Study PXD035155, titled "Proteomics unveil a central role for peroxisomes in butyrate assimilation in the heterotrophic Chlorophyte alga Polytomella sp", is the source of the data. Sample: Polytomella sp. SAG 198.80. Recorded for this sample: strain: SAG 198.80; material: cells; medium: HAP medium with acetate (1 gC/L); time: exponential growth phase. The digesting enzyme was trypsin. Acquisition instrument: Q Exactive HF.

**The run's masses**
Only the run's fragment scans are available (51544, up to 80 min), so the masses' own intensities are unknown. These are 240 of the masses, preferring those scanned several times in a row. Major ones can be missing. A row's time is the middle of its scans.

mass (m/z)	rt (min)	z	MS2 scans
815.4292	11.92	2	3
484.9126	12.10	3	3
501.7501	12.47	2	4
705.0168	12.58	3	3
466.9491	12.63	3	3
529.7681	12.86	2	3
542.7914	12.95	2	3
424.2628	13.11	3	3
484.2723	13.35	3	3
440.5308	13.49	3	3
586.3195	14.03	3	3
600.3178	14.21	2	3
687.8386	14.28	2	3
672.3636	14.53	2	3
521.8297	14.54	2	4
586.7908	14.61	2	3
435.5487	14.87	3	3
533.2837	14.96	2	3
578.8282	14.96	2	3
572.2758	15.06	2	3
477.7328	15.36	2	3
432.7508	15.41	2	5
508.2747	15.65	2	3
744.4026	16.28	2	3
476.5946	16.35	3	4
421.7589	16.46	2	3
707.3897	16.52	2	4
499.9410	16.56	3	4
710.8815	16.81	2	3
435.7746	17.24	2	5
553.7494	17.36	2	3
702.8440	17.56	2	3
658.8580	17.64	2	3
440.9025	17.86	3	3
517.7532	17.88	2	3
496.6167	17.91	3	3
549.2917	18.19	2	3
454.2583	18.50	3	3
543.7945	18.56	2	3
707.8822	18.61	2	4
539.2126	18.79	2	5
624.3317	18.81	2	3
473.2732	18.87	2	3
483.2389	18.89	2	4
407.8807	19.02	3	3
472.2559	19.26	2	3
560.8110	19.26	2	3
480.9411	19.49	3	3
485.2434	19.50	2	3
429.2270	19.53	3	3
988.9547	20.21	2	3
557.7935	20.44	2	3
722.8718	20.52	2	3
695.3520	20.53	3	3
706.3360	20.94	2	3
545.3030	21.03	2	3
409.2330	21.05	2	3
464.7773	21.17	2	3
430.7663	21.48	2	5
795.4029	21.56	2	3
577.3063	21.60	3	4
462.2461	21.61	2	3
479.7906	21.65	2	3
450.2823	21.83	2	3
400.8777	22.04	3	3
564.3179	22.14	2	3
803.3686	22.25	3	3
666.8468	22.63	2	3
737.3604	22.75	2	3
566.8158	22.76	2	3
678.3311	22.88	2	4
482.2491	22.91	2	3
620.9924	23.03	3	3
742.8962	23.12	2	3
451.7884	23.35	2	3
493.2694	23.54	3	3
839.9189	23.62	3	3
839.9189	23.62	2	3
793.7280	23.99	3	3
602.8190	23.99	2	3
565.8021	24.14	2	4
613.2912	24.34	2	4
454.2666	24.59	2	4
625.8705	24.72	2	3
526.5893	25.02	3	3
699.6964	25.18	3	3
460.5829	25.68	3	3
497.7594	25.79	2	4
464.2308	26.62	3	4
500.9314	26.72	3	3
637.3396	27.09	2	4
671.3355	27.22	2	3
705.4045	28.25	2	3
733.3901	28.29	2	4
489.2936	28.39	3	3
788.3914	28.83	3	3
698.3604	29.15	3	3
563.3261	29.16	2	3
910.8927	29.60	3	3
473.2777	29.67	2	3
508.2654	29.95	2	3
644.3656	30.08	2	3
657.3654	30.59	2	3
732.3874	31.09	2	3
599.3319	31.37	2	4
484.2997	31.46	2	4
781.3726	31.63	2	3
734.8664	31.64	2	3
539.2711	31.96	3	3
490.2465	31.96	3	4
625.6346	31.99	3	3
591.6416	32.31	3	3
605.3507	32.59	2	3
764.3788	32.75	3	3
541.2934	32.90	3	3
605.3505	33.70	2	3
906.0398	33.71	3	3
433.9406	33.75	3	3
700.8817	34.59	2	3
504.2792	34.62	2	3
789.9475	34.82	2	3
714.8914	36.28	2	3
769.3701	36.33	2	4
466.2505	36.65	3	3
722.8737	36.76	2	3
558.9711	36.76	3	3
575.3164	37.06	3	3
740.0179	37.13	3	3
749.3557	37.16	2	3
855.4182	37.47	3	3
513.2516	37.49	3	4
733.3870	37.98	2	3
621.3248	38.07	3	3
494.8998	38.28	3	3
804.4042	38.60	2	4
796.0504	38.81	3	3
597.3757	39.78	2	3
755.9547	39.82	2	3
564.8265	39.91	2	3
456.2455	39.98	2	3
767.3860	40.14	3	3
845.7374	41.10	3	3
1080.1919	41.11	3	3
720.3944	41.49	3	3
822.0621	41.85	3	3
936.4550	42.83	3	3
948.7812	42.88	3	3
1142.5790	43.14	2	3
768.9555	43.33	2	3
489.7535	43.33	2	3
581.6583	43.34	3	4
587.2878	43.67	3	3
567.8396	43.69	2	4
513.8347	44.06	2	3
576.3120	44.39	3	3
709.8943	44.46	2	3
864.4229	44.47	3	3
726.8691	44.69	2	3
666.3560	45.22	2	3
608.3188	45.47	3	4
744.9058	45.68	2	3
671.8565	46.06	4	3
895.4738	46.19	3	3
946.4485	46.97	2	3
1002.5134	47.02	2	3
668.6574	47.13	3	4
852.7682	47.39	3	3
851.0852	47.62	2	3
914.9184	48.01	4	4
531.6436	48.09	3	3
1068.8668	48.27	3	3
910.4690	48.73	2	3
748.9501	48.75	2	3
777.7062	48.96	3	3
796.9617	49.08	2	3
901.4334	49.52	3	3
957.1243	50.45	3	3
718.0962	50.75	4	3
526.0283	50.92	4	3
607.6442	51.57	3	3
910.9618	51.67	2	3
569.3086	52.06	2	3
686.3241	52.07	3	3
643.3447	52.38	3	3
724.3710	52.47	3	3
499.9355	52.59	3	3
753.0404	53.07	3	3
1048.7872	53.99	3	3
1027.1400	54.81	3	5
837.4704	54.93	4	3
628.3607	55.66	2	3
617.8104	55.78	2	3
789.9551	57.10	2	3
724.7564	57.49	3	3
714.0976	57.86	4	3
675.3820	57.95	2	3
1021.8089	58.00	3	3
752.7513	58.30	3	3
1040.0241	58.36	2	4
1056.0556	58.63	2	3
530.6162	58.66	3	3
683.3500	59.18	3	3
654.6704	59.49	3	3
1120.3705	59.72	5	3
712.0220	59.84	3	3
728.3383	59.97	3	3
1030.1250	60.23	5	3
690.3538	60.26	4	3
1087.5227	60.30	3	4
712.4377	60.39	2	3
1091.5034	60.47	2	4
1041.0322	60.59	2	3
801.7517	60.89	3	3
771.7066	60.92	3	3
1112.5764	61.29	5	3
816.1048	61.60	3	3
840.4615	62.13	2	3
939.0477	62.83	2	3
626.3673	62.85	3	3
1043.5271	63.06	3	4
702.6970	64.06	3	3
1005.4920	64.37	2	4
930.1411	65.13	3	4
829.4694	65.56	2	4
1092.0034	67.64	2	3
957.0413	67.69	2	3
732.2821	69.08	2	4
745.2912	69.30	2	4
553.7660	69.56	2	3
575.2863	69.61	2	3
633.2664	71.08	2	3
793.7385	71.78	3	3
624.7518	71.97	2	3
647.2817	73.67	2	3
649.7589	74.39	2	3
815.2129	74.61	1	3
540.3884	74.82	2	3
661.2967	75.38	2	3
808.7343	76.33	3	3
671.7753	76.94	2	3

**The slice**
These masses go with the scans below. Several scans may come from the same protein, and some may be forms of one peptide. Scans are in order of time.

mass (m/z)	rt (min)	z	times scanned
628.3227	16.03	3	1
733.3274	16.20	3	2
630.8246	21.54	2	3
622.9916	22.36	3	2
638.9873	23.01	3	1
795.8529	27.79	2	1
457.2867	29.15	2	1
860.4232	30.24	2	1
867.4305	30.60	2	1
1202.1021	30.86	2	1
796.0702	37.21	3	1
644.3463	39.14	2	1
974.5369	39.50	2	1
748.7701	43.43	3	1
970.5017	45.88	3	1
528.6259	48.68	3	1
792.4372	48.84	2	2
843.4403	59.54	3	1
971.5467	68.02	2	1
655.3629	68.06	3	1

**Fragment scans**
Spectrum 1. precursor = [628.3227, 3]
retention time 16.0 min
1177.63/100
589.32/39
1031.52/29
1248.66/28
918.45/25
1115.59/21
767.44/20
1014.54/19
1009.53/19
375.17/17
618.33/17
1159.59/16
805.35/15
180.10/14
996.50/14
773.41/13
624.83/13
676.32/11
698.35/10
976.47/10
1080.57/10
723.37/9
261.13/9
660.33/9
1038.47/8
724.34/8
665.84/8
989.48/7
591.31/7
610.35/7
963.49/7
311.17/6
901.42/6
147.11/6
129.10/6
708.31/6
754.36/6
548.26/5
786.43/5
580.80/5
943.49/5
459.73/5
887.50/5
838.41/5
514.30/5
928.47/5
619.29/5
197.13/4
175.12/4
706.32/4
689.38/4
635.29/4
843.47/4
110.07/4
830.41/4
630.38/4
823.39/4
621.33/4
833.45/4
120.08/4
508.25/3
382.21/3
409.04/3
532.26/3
Explained peaks:
- y1, 147.11
- y5, 630.38
- y6, 767.44
- y8, 1009.53
- y9, 1080.57
- y10, 1177.63
- y10²⁺, 589.32
- y11, 1248.66
- y11²⁺, 624.83
- y12²⁺, 698.35
- b2, 261.13
- b3, 375.17
- b5, 635.29
- b6, 706.32
- y1-H2O, 129.10
- y10-NH3²⁺, 580.80
- b2-CH4SO, 197.13
- b3-CH4SO, 311.17
- int HQEL, 508.25
- int PANQH, 548.26
- int PANQHQ, 676.32
- H immonium, 110.07
Peptide candidates:
1. LM(ox)NLM(ox)APANQHQELIK - very strong
Source protein: sulfate adenylyltransferase (PPAR00522_LOCUS951, A0A7S0UMV0, Polytomella parva)

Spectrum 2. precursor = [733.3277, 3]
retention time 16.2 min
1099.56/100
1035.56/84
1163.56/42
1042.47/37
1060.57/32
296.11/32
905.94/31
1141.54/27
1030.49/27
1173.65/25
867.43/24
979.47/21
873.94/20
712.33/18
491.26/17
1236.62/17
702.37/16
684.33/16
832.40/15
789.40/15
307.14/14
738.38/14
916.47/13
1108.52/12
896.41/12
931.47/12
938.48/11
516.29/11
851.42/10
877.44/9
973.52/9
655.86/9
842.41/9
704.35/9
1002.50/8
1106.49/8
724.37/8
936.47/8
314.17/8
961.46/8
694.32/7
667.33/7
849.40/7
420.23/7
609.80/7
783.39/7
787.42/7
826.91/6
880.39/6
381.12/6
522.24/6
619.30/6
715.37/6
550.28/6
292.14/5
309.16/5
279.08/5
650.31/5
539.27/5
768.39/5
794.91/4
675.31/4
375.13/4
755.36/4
Explained peaks:
- y4, 522.24
- y7, 896.41
- y10, 1163.56
- b3, 381.12
- y7-CH4SO, 832.40
- y8-CH4SO, 931.47
- y9-CH4SO, 1002.50
- y10-CH4SO, 1099.56
- y11-CH4SO, 1236.62
- a2, 296.11
Peptide candidates:
1. C(cam)YGTSSLEHPAVQM(ox)VAM(ox)ER - weak
Source protein: sulfate adenylyltransferase (PPAR00522_LOCUS951, A0A7S0UMV0, Polytomella parva), if the peptide is right

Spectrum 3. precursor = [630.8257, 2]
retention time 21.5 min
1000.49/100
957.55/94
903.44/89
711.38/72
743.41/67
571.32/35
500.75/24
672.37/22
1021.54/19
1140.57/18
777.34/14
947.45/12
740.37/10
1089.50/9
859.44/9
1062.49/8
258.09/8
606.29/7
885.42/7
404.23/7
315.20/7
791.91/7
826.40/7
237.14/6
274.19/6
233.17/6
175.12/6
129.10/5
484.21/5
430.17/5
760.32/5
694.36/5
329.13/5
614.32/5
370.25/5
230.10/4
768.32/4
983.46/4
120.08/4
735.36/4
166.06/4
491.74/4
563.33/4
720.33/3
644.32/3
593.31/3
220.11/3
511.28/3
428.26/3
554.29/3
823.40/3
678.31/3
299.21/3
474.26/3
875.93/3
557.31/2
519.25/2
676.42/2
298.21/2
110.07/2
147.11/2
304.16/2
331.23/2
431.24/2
Explained peaks:
- y1, 175.12
- y2, 274.19
- y5, 571.32
- y6, 672.37
- y7, 743.41
- y8, 903.44
- y9, 1000.49
- y9²⁺, 500.75
- y5-NH3, 554.29
- y8-H2O, 885.42
- y9-NH3, 983.46
- y9-H2O²⁺, 491.74
- a2, 233.17
- int PC(cam)-CO, 230.10
- int PC(cam), 258.09
- int PC(cam)A, 329.13
- int PC(cam)AT, 430.17
- F immonium, 120.08
Peptide candidates:
1. IFPC(cam)ATPAEVR - very strong
Source protein: sulfate adenylyltransferase (PPAR00522_LOCUS951, A0A7S0UMV0, Polytomella parva)

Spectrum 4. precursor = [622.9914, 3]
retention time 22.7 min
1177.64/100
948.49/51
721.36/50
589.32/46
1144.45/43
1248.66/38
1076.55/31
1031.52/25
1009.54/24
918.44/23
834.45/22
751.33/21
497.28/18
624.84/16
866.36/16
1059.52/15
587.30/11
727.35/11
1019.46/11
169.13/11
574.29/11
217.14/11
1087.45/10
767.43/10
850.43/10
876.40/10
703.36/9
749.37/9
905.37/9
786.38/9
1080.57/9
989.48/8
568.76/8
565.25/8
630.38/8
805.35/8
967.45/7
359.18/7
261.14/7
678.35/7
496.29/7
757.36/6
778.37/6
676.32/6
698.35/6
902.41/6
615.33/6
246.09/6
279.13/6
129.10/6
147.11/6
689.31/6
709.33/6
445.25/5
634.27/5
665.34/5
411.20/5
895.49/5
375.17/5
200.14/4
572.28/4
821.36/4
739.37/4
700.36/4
Compared with scan 1, the neutral mass is about 15.99 Da lighter. Recurring here: scan 1's y6, y8, y9, y10, y10²⁺, y11, y11²⁺ and y12²⁺. Shifted by that mass: that scan's b3 to 359.18.
Explained peaks:
- y1, 147.11
- y5, 630.38
- y6, 767.43
- y7, 895.49
- y8, 1009.54
- y9, 1080.57
- y10, 1177.64
- y10²⁺, 589.32
- y11, 1248.66
- y11²⁺, 624.84
- y12²⁺, 698.35
- b3, 359.18
- y1-H2O, 129.10
- a2, 217.14
- int NLM(ox), 375.17
- int PANQ, 411.20
- int PANQHQ, 676.32
Peptide candidates:
1. LMNLM(ox)APANQHQELIK - moderate
2. LM(ox)NLMAPANQHQELIK - very weak
Source protein: sulfate adenylyltransferase (PPAR00522_LOCUS951, A0A7S0UMV0, Polytomella parva)

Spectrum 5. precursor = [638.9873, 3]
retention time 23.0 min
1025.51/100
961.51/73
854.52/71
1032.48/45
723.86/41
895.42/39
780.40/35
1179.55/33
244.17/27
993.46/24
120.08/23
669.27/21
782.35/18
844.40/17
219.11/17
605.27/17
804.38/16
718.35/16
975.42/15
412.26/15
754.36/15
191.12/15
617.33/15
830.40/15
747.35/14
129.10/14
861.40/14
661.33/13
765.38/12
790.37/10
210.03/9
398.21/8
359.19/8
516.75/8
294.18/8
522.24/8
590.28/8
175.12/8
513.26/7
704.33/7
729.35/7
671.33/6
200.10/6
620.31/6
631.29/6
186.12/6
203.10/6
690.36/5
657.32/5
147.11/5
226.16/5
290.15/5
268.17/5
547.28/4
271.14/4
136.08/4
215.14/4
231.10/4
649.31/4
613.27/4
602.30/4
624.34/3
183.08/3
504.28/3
Explained peaks:
- y1, 147.11
- y2, 244.17
- y4, 504.28
- y8, 1025.51
- y8²⁺, 513.26
- b2, 219.11
- b3, 290.15
- b12²⁺, 649.31
- y1-H2O, 129.10
- y2-H2O, 226.16
- y8-CH4SO, 961.51
- a2, 191.12
- int AAQ, 271.14
- int PYFN, 522.24
- int PYFNM(ox), 669.27
- int PYFNM(ox)I, 782.35
- F immonium, 120.08
- Y immonium, 136.08
Peptide candidates:
1. FAAQADTGKPYFNM(ox)IPK - very strong
Source protein: 6-phosphogluconolactonase (PPAR00522_LOCUS5963, A0A7S0UUJ4, Polytomella parva)
Probably mixed in: NNPGSPGLFHDYSAVANR (3+), giving y1 175.12, y6 617.33, y7 780.40, y8 895.42, y9 1032.48, y10 1179.55

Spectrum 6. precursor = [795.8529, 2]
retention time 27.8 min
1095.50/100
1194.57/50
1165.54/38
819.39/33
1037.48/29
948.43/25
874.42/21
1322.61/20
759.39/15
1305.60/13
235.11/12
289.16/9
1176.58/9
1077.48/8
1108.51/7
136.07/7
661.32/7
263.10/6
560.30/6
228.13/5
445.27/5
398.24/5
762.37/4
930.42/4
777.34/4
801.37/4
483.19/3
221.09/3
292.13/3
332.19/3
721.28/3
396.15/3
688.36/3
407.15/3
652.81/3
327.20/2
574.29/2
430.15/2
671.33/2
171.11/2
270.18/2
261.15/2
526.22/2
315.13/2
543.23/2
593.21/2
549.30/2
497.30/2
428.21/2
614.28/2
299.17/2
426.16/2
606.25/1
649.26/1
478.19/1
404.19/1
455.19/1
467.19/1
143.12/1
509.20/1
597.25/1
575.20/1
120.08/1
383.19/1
Explained peaks:
- y2, 261.15
- y3, 332.19
- y4, 445.27
- y5, 560.30
- y7, 759.39
- y8, 874.42
- y9, 1037.48
- y10, 1108.51
- y11, 1165.54
- b2, 263.10
- b3, 426.16
- b4, 483.19
- y6-NH3, 671.33
- a2, 235.11
- a4, 455.19
- int YGA, 292.13
- int LAN, 299.17
- int DAQ, 315.13
- int GAYD, 407.15
- int AQDL, 428.21
- int DAQD, 430.15
- int YDAQ, 478.19
- F immonium, 120.08
- Y immonium, 136.07
Peptide candidates:
1. DFYGAYDAQDLANK - very strong
Source protein: sulfate adenylyltransferase (PPAR00522_LOCUS951, A0A7S0UMV0, Polytomella parva)

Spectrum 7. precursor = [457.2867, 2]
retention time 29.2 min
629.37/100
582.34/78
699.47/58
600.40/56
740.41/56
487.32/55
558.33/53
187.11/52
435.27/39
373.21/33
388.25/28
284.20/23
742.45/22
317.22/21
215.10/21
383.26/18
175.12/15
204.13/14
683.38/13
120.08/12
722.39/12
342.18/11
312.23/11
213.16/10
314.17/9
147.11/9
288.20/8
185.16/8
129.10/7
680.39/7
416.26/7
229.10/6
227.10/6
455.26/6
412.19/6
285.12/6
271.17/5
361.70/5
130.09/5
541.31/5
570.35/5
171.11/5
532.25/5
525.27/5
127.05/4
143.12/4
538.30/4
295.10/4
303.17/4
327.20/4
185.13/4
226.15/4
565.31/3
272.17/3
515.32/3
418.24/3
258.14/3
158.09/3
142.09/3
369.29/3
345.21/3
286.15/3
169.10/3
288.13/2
Explained peaks:
- y1, 147.11
- y2, 204.13
- y3, 317.22
- y4, 388.25
- y5, 487.32
- y6, 600.40
- y7, 699.47
- b2, 215.10
- b3, 314.17
- y1-H2O, 129.10
- y1-NH3, 130.09
- a2, 187.11
- int IVA, 284.20
- int VVI, 312.23
- int VIVA, 383.26
Peptide candidates:
1. DVVIVALGK - very strong
Source protein: 6-phosphogluconolactonase (PPAR00522_LOCUS5963, A0A7S0UUJ4, Polytomella parva)

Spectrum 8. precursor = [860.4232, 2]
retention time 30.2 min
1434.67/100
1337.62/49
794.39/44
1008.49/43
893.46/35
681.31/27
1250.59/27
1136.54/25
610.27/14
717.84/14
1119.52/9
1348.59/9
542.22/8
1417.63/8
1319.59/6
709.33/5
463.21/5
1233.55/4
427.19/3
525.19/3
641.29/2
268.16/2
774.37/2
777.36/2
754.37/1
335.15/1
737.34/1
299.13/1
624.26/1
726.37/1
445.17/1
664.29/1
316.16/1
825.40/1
Explained peaks:
- y2, 335.15
- y3, 463.21
- y4, 610.27
- y5, 681.31
- y6, 794.39
- y7, 893.46
- y8, 1008.49
- y9, 1136.54
- y10, 1250.59
- y11, 1337.62
- y12, 1434.67
- y12²⁺, 717.84
- y5-NH3, 664.29
- y6-NH3, 777.36
- y9-NH3, 1119.52
- y10-NH3, 1233.55
- y12-NH3²⁺, 709.33
- b3-H2O, 268.16
- int PSN, 299.13
- int PSNQ, 427.19
- int SNQD, 445.17
- int PSNQD, 542.22
Peptide candidates:
1. ATLPSNQDVLAFQC(cam)R - very strong
Source protein: sulfate adenylyltransferase (PPAR00522_LOCUS951, A0A7S0UMV0, Polytomella parva)

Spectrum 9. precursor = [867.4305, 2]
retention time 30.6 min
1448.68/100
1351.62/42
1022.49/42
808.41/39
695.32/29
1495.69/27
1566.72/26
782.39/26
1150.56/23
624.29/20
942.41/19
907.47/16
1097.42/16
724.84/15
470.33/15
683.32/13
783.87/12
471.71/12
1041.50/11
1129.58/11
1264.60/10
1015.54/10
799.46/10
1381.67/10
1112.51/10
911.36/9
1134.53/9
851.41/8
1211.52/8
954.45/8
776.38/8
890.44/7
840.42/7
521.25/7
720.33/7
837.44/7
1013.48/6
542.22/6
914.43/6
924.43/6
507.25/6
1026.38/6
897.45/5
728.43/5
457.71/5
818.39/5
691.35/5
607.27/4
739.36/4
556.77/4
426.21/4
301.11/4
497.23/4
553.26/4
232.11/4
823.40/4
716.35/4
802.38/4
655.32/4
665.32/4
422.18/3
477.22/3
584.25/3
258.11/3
Compared with scan 8, the neutral mass is about 14.01 Da heavier. Moved by the same mass: that scan's y3 to 477.22, y4 to 624.29, y5 to 695.32, y6 to 808.41, y7 to 907.47.
Explained peaks:
- y3, 477.22
- y4, 624.29
- y5, 695.32
- y6, 808.41
- y7, 907.47
- y8, 1022.49
- y9, 1150.56
- y10, 1264.60
- y11, 1351.62
- y12, 1448.68
- y12²⁺, 724.84
- y4-NH3, 607.27
- y7-NH3, 890.44
- y14-NH3²⁺, 823.40
Peptide candidates:
1. ATLPSNQDVLAFQC(pam)R - moderate
Source protein: sulfate adenylyltransferase (PPAR00522_LOCUS951, A0A7S0UMV0, Polytomella parva), if the peptide is right

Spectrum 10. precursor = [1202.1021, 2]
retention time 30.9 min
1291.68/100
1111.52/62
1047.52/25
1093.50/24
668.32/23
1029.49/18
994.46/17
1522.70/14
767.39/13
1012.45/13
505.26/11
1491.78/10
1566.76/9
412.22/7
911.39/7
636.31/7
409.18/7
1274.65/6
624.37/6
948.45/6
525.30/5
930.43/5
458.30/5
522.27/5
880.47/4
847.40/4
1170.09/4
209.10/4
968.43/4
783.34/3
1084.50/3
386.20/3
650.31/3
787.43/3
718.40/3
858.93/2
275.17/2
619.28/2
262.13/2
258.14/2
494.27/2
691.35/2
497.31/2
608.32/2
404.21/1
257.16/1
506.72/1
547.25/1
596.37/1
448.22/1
Explained peaks:
- y2, 275.17
- y3, 404.21
- y4, 505.26
- y5, 668.32
- y6, 767.39
- y7, 880.47
- y11, 1291.68
- y13, 1491.78
- b2, 209.10
- b4, 409.18
- b5, 522.27
- b6, 636.31
- b7, 783.34
- b8, 911.39
- b9, 1012.45
- b10, 1111.52
- b14, 1522.70
- y2-H2O, 257.16
- y2-NH3, 258.14
- y3-H2O, 386.20
- y5-H2O, 650.31
- y11-NH3, 1274.65
- b3-H2O, 262.13
- b6-NH3, 619.28
- b8-CH4SO, 847.40
- b9-CH4SO, 948.45
- b10-CH4SO, 1047.52
- b10-H2O, 1093.50
- b10-H2O²⁺, 547.25
- b16-H2O²⁺, 858.93
- a5, 494.27
- int PSLN, 412.22
- int PSLNI, 525.30
- int PSLNIV, 624.37
Peptide candidates:
1. HAAELNM(ox)QTVPSLNIVYTEQK selected as M+1 - very strong
Source protein: sulfate adenylyltransferase (PPAR00522_LOCUS951, A0A7S0UMV0, Polytomella parva)

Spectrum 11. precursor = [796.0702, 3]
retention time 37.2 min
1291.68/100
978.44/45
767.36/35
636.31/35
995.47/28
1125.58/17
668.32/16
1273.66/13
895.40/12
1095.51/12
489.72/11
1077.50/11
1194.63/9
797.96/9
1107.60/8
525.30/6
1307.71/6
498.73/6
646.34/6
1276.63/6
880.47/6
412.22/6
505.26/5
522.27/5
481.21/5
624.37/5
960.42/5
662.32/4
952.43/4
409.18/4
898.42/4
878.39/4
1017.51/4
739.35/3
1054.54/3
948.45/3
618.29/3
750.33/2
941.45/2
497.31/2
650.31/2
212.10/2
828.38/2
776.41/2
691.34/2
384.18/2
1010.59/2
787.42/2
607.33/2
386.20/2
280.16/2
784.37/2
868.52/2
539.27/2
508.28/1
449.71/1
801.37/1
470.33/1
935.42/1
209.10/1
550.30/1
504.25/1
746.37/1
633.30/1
Explained peaks:
- y4, 505.26
- y5, 668.32
- y7, 880.47
- y9, 1107.60
- y10, 1194.63
- y11, 1291.68
- y11²⁺, 646.34
- b2, 209.10
- b4, 409.18
- b5, 522.27
- b6, 636.31
- b7²⁺, 384.18
- b8, 895.40
- b9²⁺, 498.73
- b10, 1095.51
- y3-H2O, 386.20
- y5-H2O, 650.31
- y11-H2O, 1273.66
- b5-H2O, 504.25
- b6-H2O, 618.29
- b8-NH3, 878.39
- b9-H2O, 978.44
- b9-H2O²⁺, 489.72
- b10-H2O, 1077.50
- int PSLN, 412.22
- int PSLNI, 525.30
- int PSLNIV, 624.37
Peptide candidates:
1. HAAELNMQTVPSLNIVYTEQK - very strong
Source protein: sulfate adenylyltransferase (PPAR00522_LOCUS951, A0A7S0UMV0, Polytomella parva)

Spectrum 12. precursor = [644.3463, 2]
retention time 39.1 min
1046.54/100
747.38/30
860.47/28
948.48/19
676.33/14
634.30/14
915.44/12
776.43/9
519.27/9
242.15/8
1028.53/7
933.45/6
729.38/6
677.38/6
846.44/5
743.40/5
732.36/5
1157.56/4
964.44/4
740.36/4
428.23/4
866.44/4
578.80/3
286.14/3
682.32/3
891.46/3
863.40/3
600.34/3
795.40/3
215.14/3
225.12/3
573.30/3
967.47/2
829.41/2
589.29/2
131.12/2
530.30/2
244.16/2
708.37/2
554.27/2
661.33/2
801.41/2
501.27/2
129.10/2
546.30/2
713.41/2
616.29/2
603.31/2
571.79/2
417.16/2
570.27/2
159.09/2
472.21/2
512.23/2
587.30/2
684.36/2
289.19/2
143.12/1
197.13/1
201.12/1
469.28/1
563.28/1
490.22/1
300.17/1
Explained peaks:
- y3, 289.19
- y5, 519.27
- y6, 634.30
- y7, 747.38
- y8, 860.47
- y9, 1046.54
- b2, 242.15
- b3, 428.23
- y1-H2O, 129.10
- y2-NH3, 201.12
- y5-H2O, 501.27
- y6-H2O, 616.29
- y7-H2O, 729.38
- y9-H2O, 1028.53
- y10-H2O²⁺, 578.80
- b2-NH3, 225.12
- int WL, 300.17
- W immonium, 159.09
Peptide candidates:
1. LQWLLDTEAAK - very strong
Source protein: 6-phosphogluconolactonase (PPAR00522_LOCUS5963, A0A7S0UUJ4, Polytomella parva)

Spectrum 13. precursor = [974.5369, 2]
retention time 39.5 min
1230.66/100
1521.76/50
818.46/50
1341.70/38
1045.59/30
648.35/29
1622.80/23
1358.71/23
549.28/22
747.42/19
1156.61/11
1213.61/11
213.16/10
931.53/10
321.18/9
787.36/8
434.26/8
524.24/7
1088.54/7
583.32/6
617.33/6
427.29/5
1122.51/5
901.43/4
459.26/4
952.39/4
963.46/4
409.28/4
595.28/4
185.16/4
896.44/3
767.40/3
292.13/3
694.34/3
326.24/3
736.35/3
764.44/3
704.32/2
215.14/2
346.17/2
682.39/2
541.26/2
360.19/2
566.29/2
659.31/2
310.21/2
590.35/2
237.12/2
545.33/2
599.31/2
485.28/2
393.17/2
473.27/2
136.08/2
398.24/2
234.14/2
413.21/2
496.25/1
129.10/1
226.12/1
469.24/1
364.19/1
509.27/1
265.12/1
Explained peaks:
- y2, 234.14
- y3, 321.18
- y4, 434.26
- y5, 549.28
- y6, 648.35
- y7, 747.42
- y8, 818.46
- y9, 931.53
- y10, 1045.59
- y12, 1230.66
- y13, 1358.71
- b2, 213.16
- b3, 326.24
- b4, 427.29
- b5, 590.35
- y1-H2O, 129.10
- y11-NH3, 1156.61
- y13-NH3, 1341.70
- b4-H2O, 409.28
- a2, 185.16
- int LT, 215.14
- int TY-CO, 237.12
- int TY, 265.12
- int YQ, 292.13
- int TYQ, 393.17
- int NIAV, 398.24
- int GQNI, 413.21
- Y immonium, 136.08
Peptide candidates:
1. VLLTYQGQNIAVVDISSK - very strong
Source protein: sulfate adenylyltransferase (PPAR00522_LOCUS951, A0A7S0UMV0, Polytomella parva)

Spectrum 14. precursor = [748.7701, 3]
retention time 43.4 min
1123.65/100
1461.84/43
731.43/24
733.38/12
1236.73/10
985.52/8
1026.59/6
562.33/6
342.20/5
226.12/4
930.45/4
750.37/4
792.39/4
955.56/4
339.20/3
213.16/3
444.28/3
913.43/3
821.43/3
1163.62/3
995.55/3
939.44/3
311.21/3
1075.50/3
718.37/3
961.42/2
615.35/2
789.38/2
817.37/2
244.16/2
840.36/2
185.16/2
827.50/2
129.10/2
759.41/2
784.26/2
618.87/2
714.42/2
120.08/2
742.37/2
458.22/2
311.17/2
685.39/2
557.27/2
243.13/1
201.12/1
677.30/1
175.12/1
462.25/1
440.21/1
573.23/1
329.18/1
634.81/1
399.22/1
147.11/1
Explained peaks:
- y1, 147.11
- y6, 615.35
- y7, 714.42
- y8, 827.50
- y9, 955.56
- y10, 1026.59
- y11, 1123.65
- y11²⁺, 562.33
- y12, 1236.73
- y12²⁺, 618.87
- y15, 1461.84
- y15²⁺, 731.43
- b2, 213.16
- b3, 342.20
- y1-H2O, 129.10
- a2, 185.16
- int SL, 201.12
- int PGA, 226.12
- int LE, 243.13
- int IQS-H2O, 311.17
- int IQS, 329.18
- int LPGA, 339.20
- int EIQS, 458.22
Peptide candidates:
1. VLEIQSLPGALPAQLVRPSAGK - very strong
Source protein: 6-phosphogluconolactonase (PPAR00522_LOCUS5963, A0A7S0UUJ4, Polytomella parva)

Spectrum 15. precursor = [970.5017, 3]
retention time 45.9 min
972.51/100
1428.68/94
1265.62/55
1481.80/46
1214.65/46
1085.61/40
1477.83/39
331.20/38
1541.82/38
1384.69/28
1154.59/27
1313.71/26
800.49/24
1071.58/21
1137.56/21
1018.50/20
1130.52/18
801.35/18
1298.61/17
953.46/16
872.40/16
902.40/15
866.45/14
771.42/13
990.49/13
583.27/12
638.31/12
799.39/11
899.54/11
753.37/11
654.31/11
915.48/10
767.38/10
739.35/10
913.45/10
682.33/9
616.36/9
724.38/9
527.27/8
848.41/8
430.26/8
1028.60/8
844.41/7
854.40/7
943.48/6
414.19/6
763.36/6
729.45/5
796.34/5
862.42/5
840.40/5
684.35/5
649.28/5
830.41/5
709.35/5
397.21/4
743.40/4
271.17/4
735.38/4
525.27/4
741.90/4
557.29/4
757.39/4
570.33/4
Explained peaks:
- y3, 331.20
- y4, 430.26
- y6, 616.36
- y7, 729.45
- y8, 800.49
- y9, 899.54
- y10, 1028.60
- y11, 1085.61
- y12, 1214.65
- y13, 1313.71
- y15, 1481.80
- b5, 414.19
- b6, 527.27
- b9, 862.42
- b10, 990.49
- b11, 1137.56
- b12, 1265.62
- b13, 1428.68
- b14²⁺, 763.36
- b16²⁺, 848.41
- b9-H2O, 844.41
- int PAVEGE, 583.27
Peptide candidates:
1. GAGIDITPHQFQYPAVEGEVALSVVPSK - very strong
Source protein: 6-phosphogluconolactonase (PPAR00522_LOCUS5963, A0A7S0UUJ4, Polytomella parva)

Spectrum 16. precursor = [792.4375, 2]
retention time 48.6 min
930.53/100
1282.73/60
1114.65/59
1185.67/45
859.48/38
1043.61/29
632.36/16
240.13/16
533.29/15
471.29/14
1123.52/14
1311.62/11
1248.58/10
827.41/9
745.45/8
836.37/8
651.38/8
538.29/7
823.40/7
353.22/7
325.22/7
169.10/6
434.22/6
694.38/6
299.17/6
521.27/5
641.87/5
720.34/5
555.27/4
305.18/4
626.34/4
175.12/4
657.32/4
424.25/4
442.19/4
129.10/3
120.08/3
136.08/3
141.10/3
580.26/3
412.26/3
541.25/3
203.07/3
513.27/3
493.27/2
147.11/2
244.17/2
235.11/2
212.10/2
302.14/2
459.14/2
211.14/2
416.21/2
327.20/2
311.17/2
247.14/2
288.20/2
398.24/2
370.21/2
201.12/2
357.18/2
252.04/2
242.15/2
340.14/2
Explained peaks:
- y1, 147.11
- y3, 305.18
- y4, 434.22
- y5, 533.29
- y6, 632.36
- y7, 745.45
- y8, 859.48
- y9, 930.53
- y10, 1043.61
- y11, 1114.65
- y12, 1185.67
- y13, 1282.73
- y13²⁺, 641.87
- b2, 203.07
- b3, 302.14
- b6, 541.25
- y1-H2O, 129.10
- y2-NH3, 201.12
- y4-H2O, 416.21
- a6, 513.27
- int PA-CO, 141.10
- int PA, 169.10
- int PAA, 240.13
- int IAN, 299.17
- int NIV, 327.20
- int PAAI, 353.22
- int AIAN, 370.21
- int IANI, 412.26
- int PAAIA, 424.25
Peptide candidates:
1. SDVPAAIANIVVESAK - very strong
Source protein: 6-phosphogluconolactonase (PPAR00522_LOCUS5963, A0A7S0UUJ4, Polytomella parva)

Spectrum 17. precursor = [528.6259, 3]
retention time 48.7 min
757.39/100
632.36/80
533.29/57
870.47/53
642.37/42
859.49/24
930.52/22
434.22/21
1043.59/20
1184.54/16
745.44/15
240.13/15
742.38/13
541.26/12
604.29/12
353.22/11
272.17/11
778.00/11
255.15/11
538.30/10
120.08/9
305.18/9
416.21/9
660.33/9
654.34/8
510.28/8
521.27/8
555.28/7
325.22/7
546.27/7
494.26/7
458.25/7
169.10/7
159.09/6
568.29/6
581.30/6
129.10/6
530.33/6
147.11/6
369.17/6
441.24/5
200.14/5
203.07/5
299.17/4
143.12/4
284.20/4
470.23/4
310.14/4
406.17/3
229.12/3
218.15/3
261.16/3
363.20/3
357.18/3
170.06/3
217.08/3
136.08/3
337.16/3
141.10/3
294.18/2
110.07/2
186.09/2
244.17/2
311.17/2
Same neutral mass as scan 16, at another charge and at about the same time. Shared peaks include scan 16's y1, y3, y4, y5, y6, y7, y8 and y9.
Explained peaks:
- y1, 147.11
- y2, 218.15
- y3, 305.18
- y4, 434.22
- y5, 533.29
- y6, 632.36
- y7, 745.44
- y8, 859.49
- y9, 930.52
- b2, 203.07
- b5, 470.23
- b6, 541.26
- b7, 654.34
- y1-H2O, 129.10
- y2-H2O, 200.14
- y4-H2O, 416.21
- int PAA, 240.13
- int IAN, 299.17
- int PAAI, 353.22
- int PAAIAN, 538.30
Peptide candidates:
1. SDVPAAIANIVVESAK - very strong
Source protein: 6-phosphogluconolactonase (PPAR00522_LOCUS5963, A0A7S0UUJ4, Polytomella parva)

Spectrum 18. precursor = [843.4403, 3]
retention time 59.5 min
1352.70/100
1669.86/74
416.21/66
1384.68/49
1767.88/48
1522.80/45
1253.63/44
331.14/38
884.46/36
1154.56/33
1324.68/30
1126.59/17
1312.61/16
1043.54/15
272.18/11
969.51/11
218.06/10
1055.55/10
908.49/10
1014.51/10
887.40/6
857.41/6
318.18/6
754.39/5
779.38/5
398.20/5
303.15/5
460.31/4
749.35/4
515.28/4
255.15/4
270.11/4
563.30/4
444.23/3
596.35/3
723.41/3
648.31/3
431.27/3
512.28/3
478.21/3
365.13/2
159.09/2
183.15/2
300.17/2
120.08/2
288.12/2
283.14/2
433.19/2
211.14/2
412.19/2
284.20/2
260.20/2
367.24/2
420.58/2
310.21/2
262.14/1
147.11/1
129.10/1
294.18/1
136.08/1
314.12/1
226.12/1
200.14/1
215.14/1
Explained peaks:
- y1, 147.11
- y2, 262.14
- y4, 416.21
- y5, 515.28
- y9, 1014.51
- y14²⁺, 779.38
- y16, 1767.88
- y16²⁺, 884.46
- y18²⁺, 969.51
- b2, 218.06
- b3, 331.14
- b4, 444.23
- b6, 648.31
- y1-H2O, 129.10
- y4-H2O, 398.20
- y6-H2O, 596.35
- a3, 303.15
- int PGD, 270.11
- int GLL, 284.20
- int PIV, 310.21
- int LFG, 318.18
- int GLLF, 431.27
- F immonium, 120.08
Peptide candidates:
1. C(cam)GLLFGLPIVLDTDREDVVPGDK - very strong
Source protein: sulfate adenylyltransferase (PPAR00522_LOCUS951, A0A7S0UMV0, Polytomella parva)

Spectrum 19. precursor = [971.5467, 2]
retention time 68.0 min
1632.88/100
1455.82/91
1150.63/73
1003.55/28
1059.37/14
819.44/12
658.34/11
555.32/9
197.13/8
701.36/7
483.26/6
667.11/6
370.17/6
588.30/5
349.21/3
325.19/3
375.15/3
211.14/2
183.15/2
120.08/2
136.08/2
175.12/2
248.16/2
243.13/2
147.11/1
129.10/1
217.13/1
Explained peaks:
- y1, 147.11
- y2, 248.16
- y3, 349.21
- y7, 819.44
- y9, 1003.55
- y10, 1150.63
- y15, 1632.88
- b2, 197.13
- y1-H2O, 129.10
- int PI-CO, 183.15
- int PI, 211.14
- int LE, 243.13
- int PASN, 370.17
- int PASNI, 483.26
- F immonium, 120.08
Peptide candidates:
1. VPIPASNIFAILEDLTTK - strong
Source protein: 6-phosphogluconolactonase (PPAR00522_LOCUS5963, A0A7S0UUJ4, Polytomella parva)

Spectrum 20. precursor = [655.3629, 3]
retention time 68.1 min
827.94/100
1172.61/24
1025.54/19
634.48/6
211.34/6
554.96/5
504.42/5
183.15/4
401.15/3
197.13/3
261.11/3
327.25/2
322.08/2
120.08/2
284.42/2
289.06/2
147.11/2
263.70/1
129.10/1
Explained peaks:
- y1, 147.11
- y9, 1025.54
- y10, 1172.61
- y15²⁺, 827.94
- b2, 197.13
- y1-H2O, 129.10
- F immonium, 120.08
Peptide candidates:
1. VPIPASNIFAILEDLTTK with a sodium ion in place of a proton (+21.982 Da) (unlocalised) - weak
Source protein: 6-phosphogluconolactonase (PPAR00522_LOCUS5963, A0A7S0UUJ4, Polytomella parva), if the peptide is right

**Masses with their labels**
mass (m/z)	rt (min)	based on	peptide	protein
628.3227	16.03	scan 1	LM(ox)NLM(ox)APANQHQELIK	sulfate adenylyltransferase (A0A7S0UMV0)
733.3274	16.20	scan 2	C(cam)YGTSSLEHPAVQM(ox)VAM(ox)ER (uncertain)	sulfate adenylyltransferase (A0A7S0UMV0), if the peptide is right
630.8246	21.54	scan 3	IFPC(cam)ATPAEVR	sulfate adenylyltransferase (A0A7S0UMV0)
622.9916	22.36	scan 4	LMNLM(ox)APANQHQELIK (site uncertain)	sulfate adenylyltransferase (A0A7S0UMV0)
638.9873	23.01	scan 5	FAAQADTGKPYFNM(ox)IPK	6-phosphogluconolactonase (A0A7S0UUJ4)
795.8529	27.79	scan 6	DFYGAYDAQDLANK	sulfate adenylyltransferase (A0A7S0UMV0)
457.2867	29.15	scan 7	DVVIVALGK	6-phosphogluconolactonase (A0A7S0UUJ4)
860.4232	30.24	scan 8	ATLPSNQDVLAFQC(cam)R	sulfate adenylyltransferase (A0A7S0UMV0)
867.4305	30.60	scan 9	ATLPSNQDVLAFQC(pam)R (uncertain)	sulfate adenylyltransferase (A0A7S0UMV0), if the peptide is right
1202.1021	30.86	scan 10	HAAELNM(ox)QTVPSLNIVYTEQK selected as M+1	sulfate adenylyltransferase (A0A7S0UMV0)
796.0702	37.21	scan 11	HAAELNMQTVPSLNIVYTEQK	sulfate adenylyltransferase (A0A7S0UMV0)
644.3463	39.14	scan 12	LQWLLDTEAAK	6-phosphogluconolactonase (A0A7S0UUJ4)
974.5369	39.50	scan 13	VLLTYQGQNIAVVDISSK	sulfate adenylyltransferase (A0A7S0UMV0)
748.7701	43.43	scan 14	VLEIQSLPGALPAQLVRPSAGK	6-phosphogluconolactonase (A0A7S0UUJ4)
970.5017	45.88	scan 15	GAGIDITPHQFQYPAVEGEVALSVVPSK	6-phosphogluconolactonase (A0A7S0UUJ4)
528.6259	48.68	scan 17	SDVPAAIANIVVESAK	6-phosphogluconolactonase (A0A7S0UUJ4)
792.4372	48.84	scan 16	SDVPAAIANIVVESAK	6-phosphogluconolactonase (A0A7S0UUJ4)
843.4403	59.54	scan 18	C(cam)GLLFGLPIVLDTDREDVVPGDK	sulfate adenylyltransferase (A0A7S0UMV0)
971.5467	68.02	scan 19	VPIPASNIFAILEDLTTK	6-phosphogluconolactonase (A0A7S0UUJ4)
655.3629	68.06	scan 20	VPIPASNIFAILEDLTTK + a sodium ion in place of a proton (+21.982 Da) (site open) (only a guess)	6-phosphogluconolactonase (A0A7S0UUJ4), if the peptide is right

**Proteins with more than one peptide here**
- Scans 1, 3, 4, 6, 8, 10, 11, 13 and 18: 7 peptides of sulfate adenylyltransferase (PPAR00522_LOCUS951, A0A7S0UMV0, Polytomella parva). These scans cover residues 65-80, 127-167, 215-240 and 350-384 of its 437 residues. Scans 2 and 9 may belong here too.
- Scans 5, 7, 12, 14, 15, 16, 17 and 19: 7 peptides of 6-phosphogluconolactonase (PPAR00522_LOCUS5963, A0A7S0UUJ4, Polytomella parva). These scans cover residues 36-52, 82-125, 191-208, 293-301 and 310-342 of its 359 residues. Scan 20 may belong here too.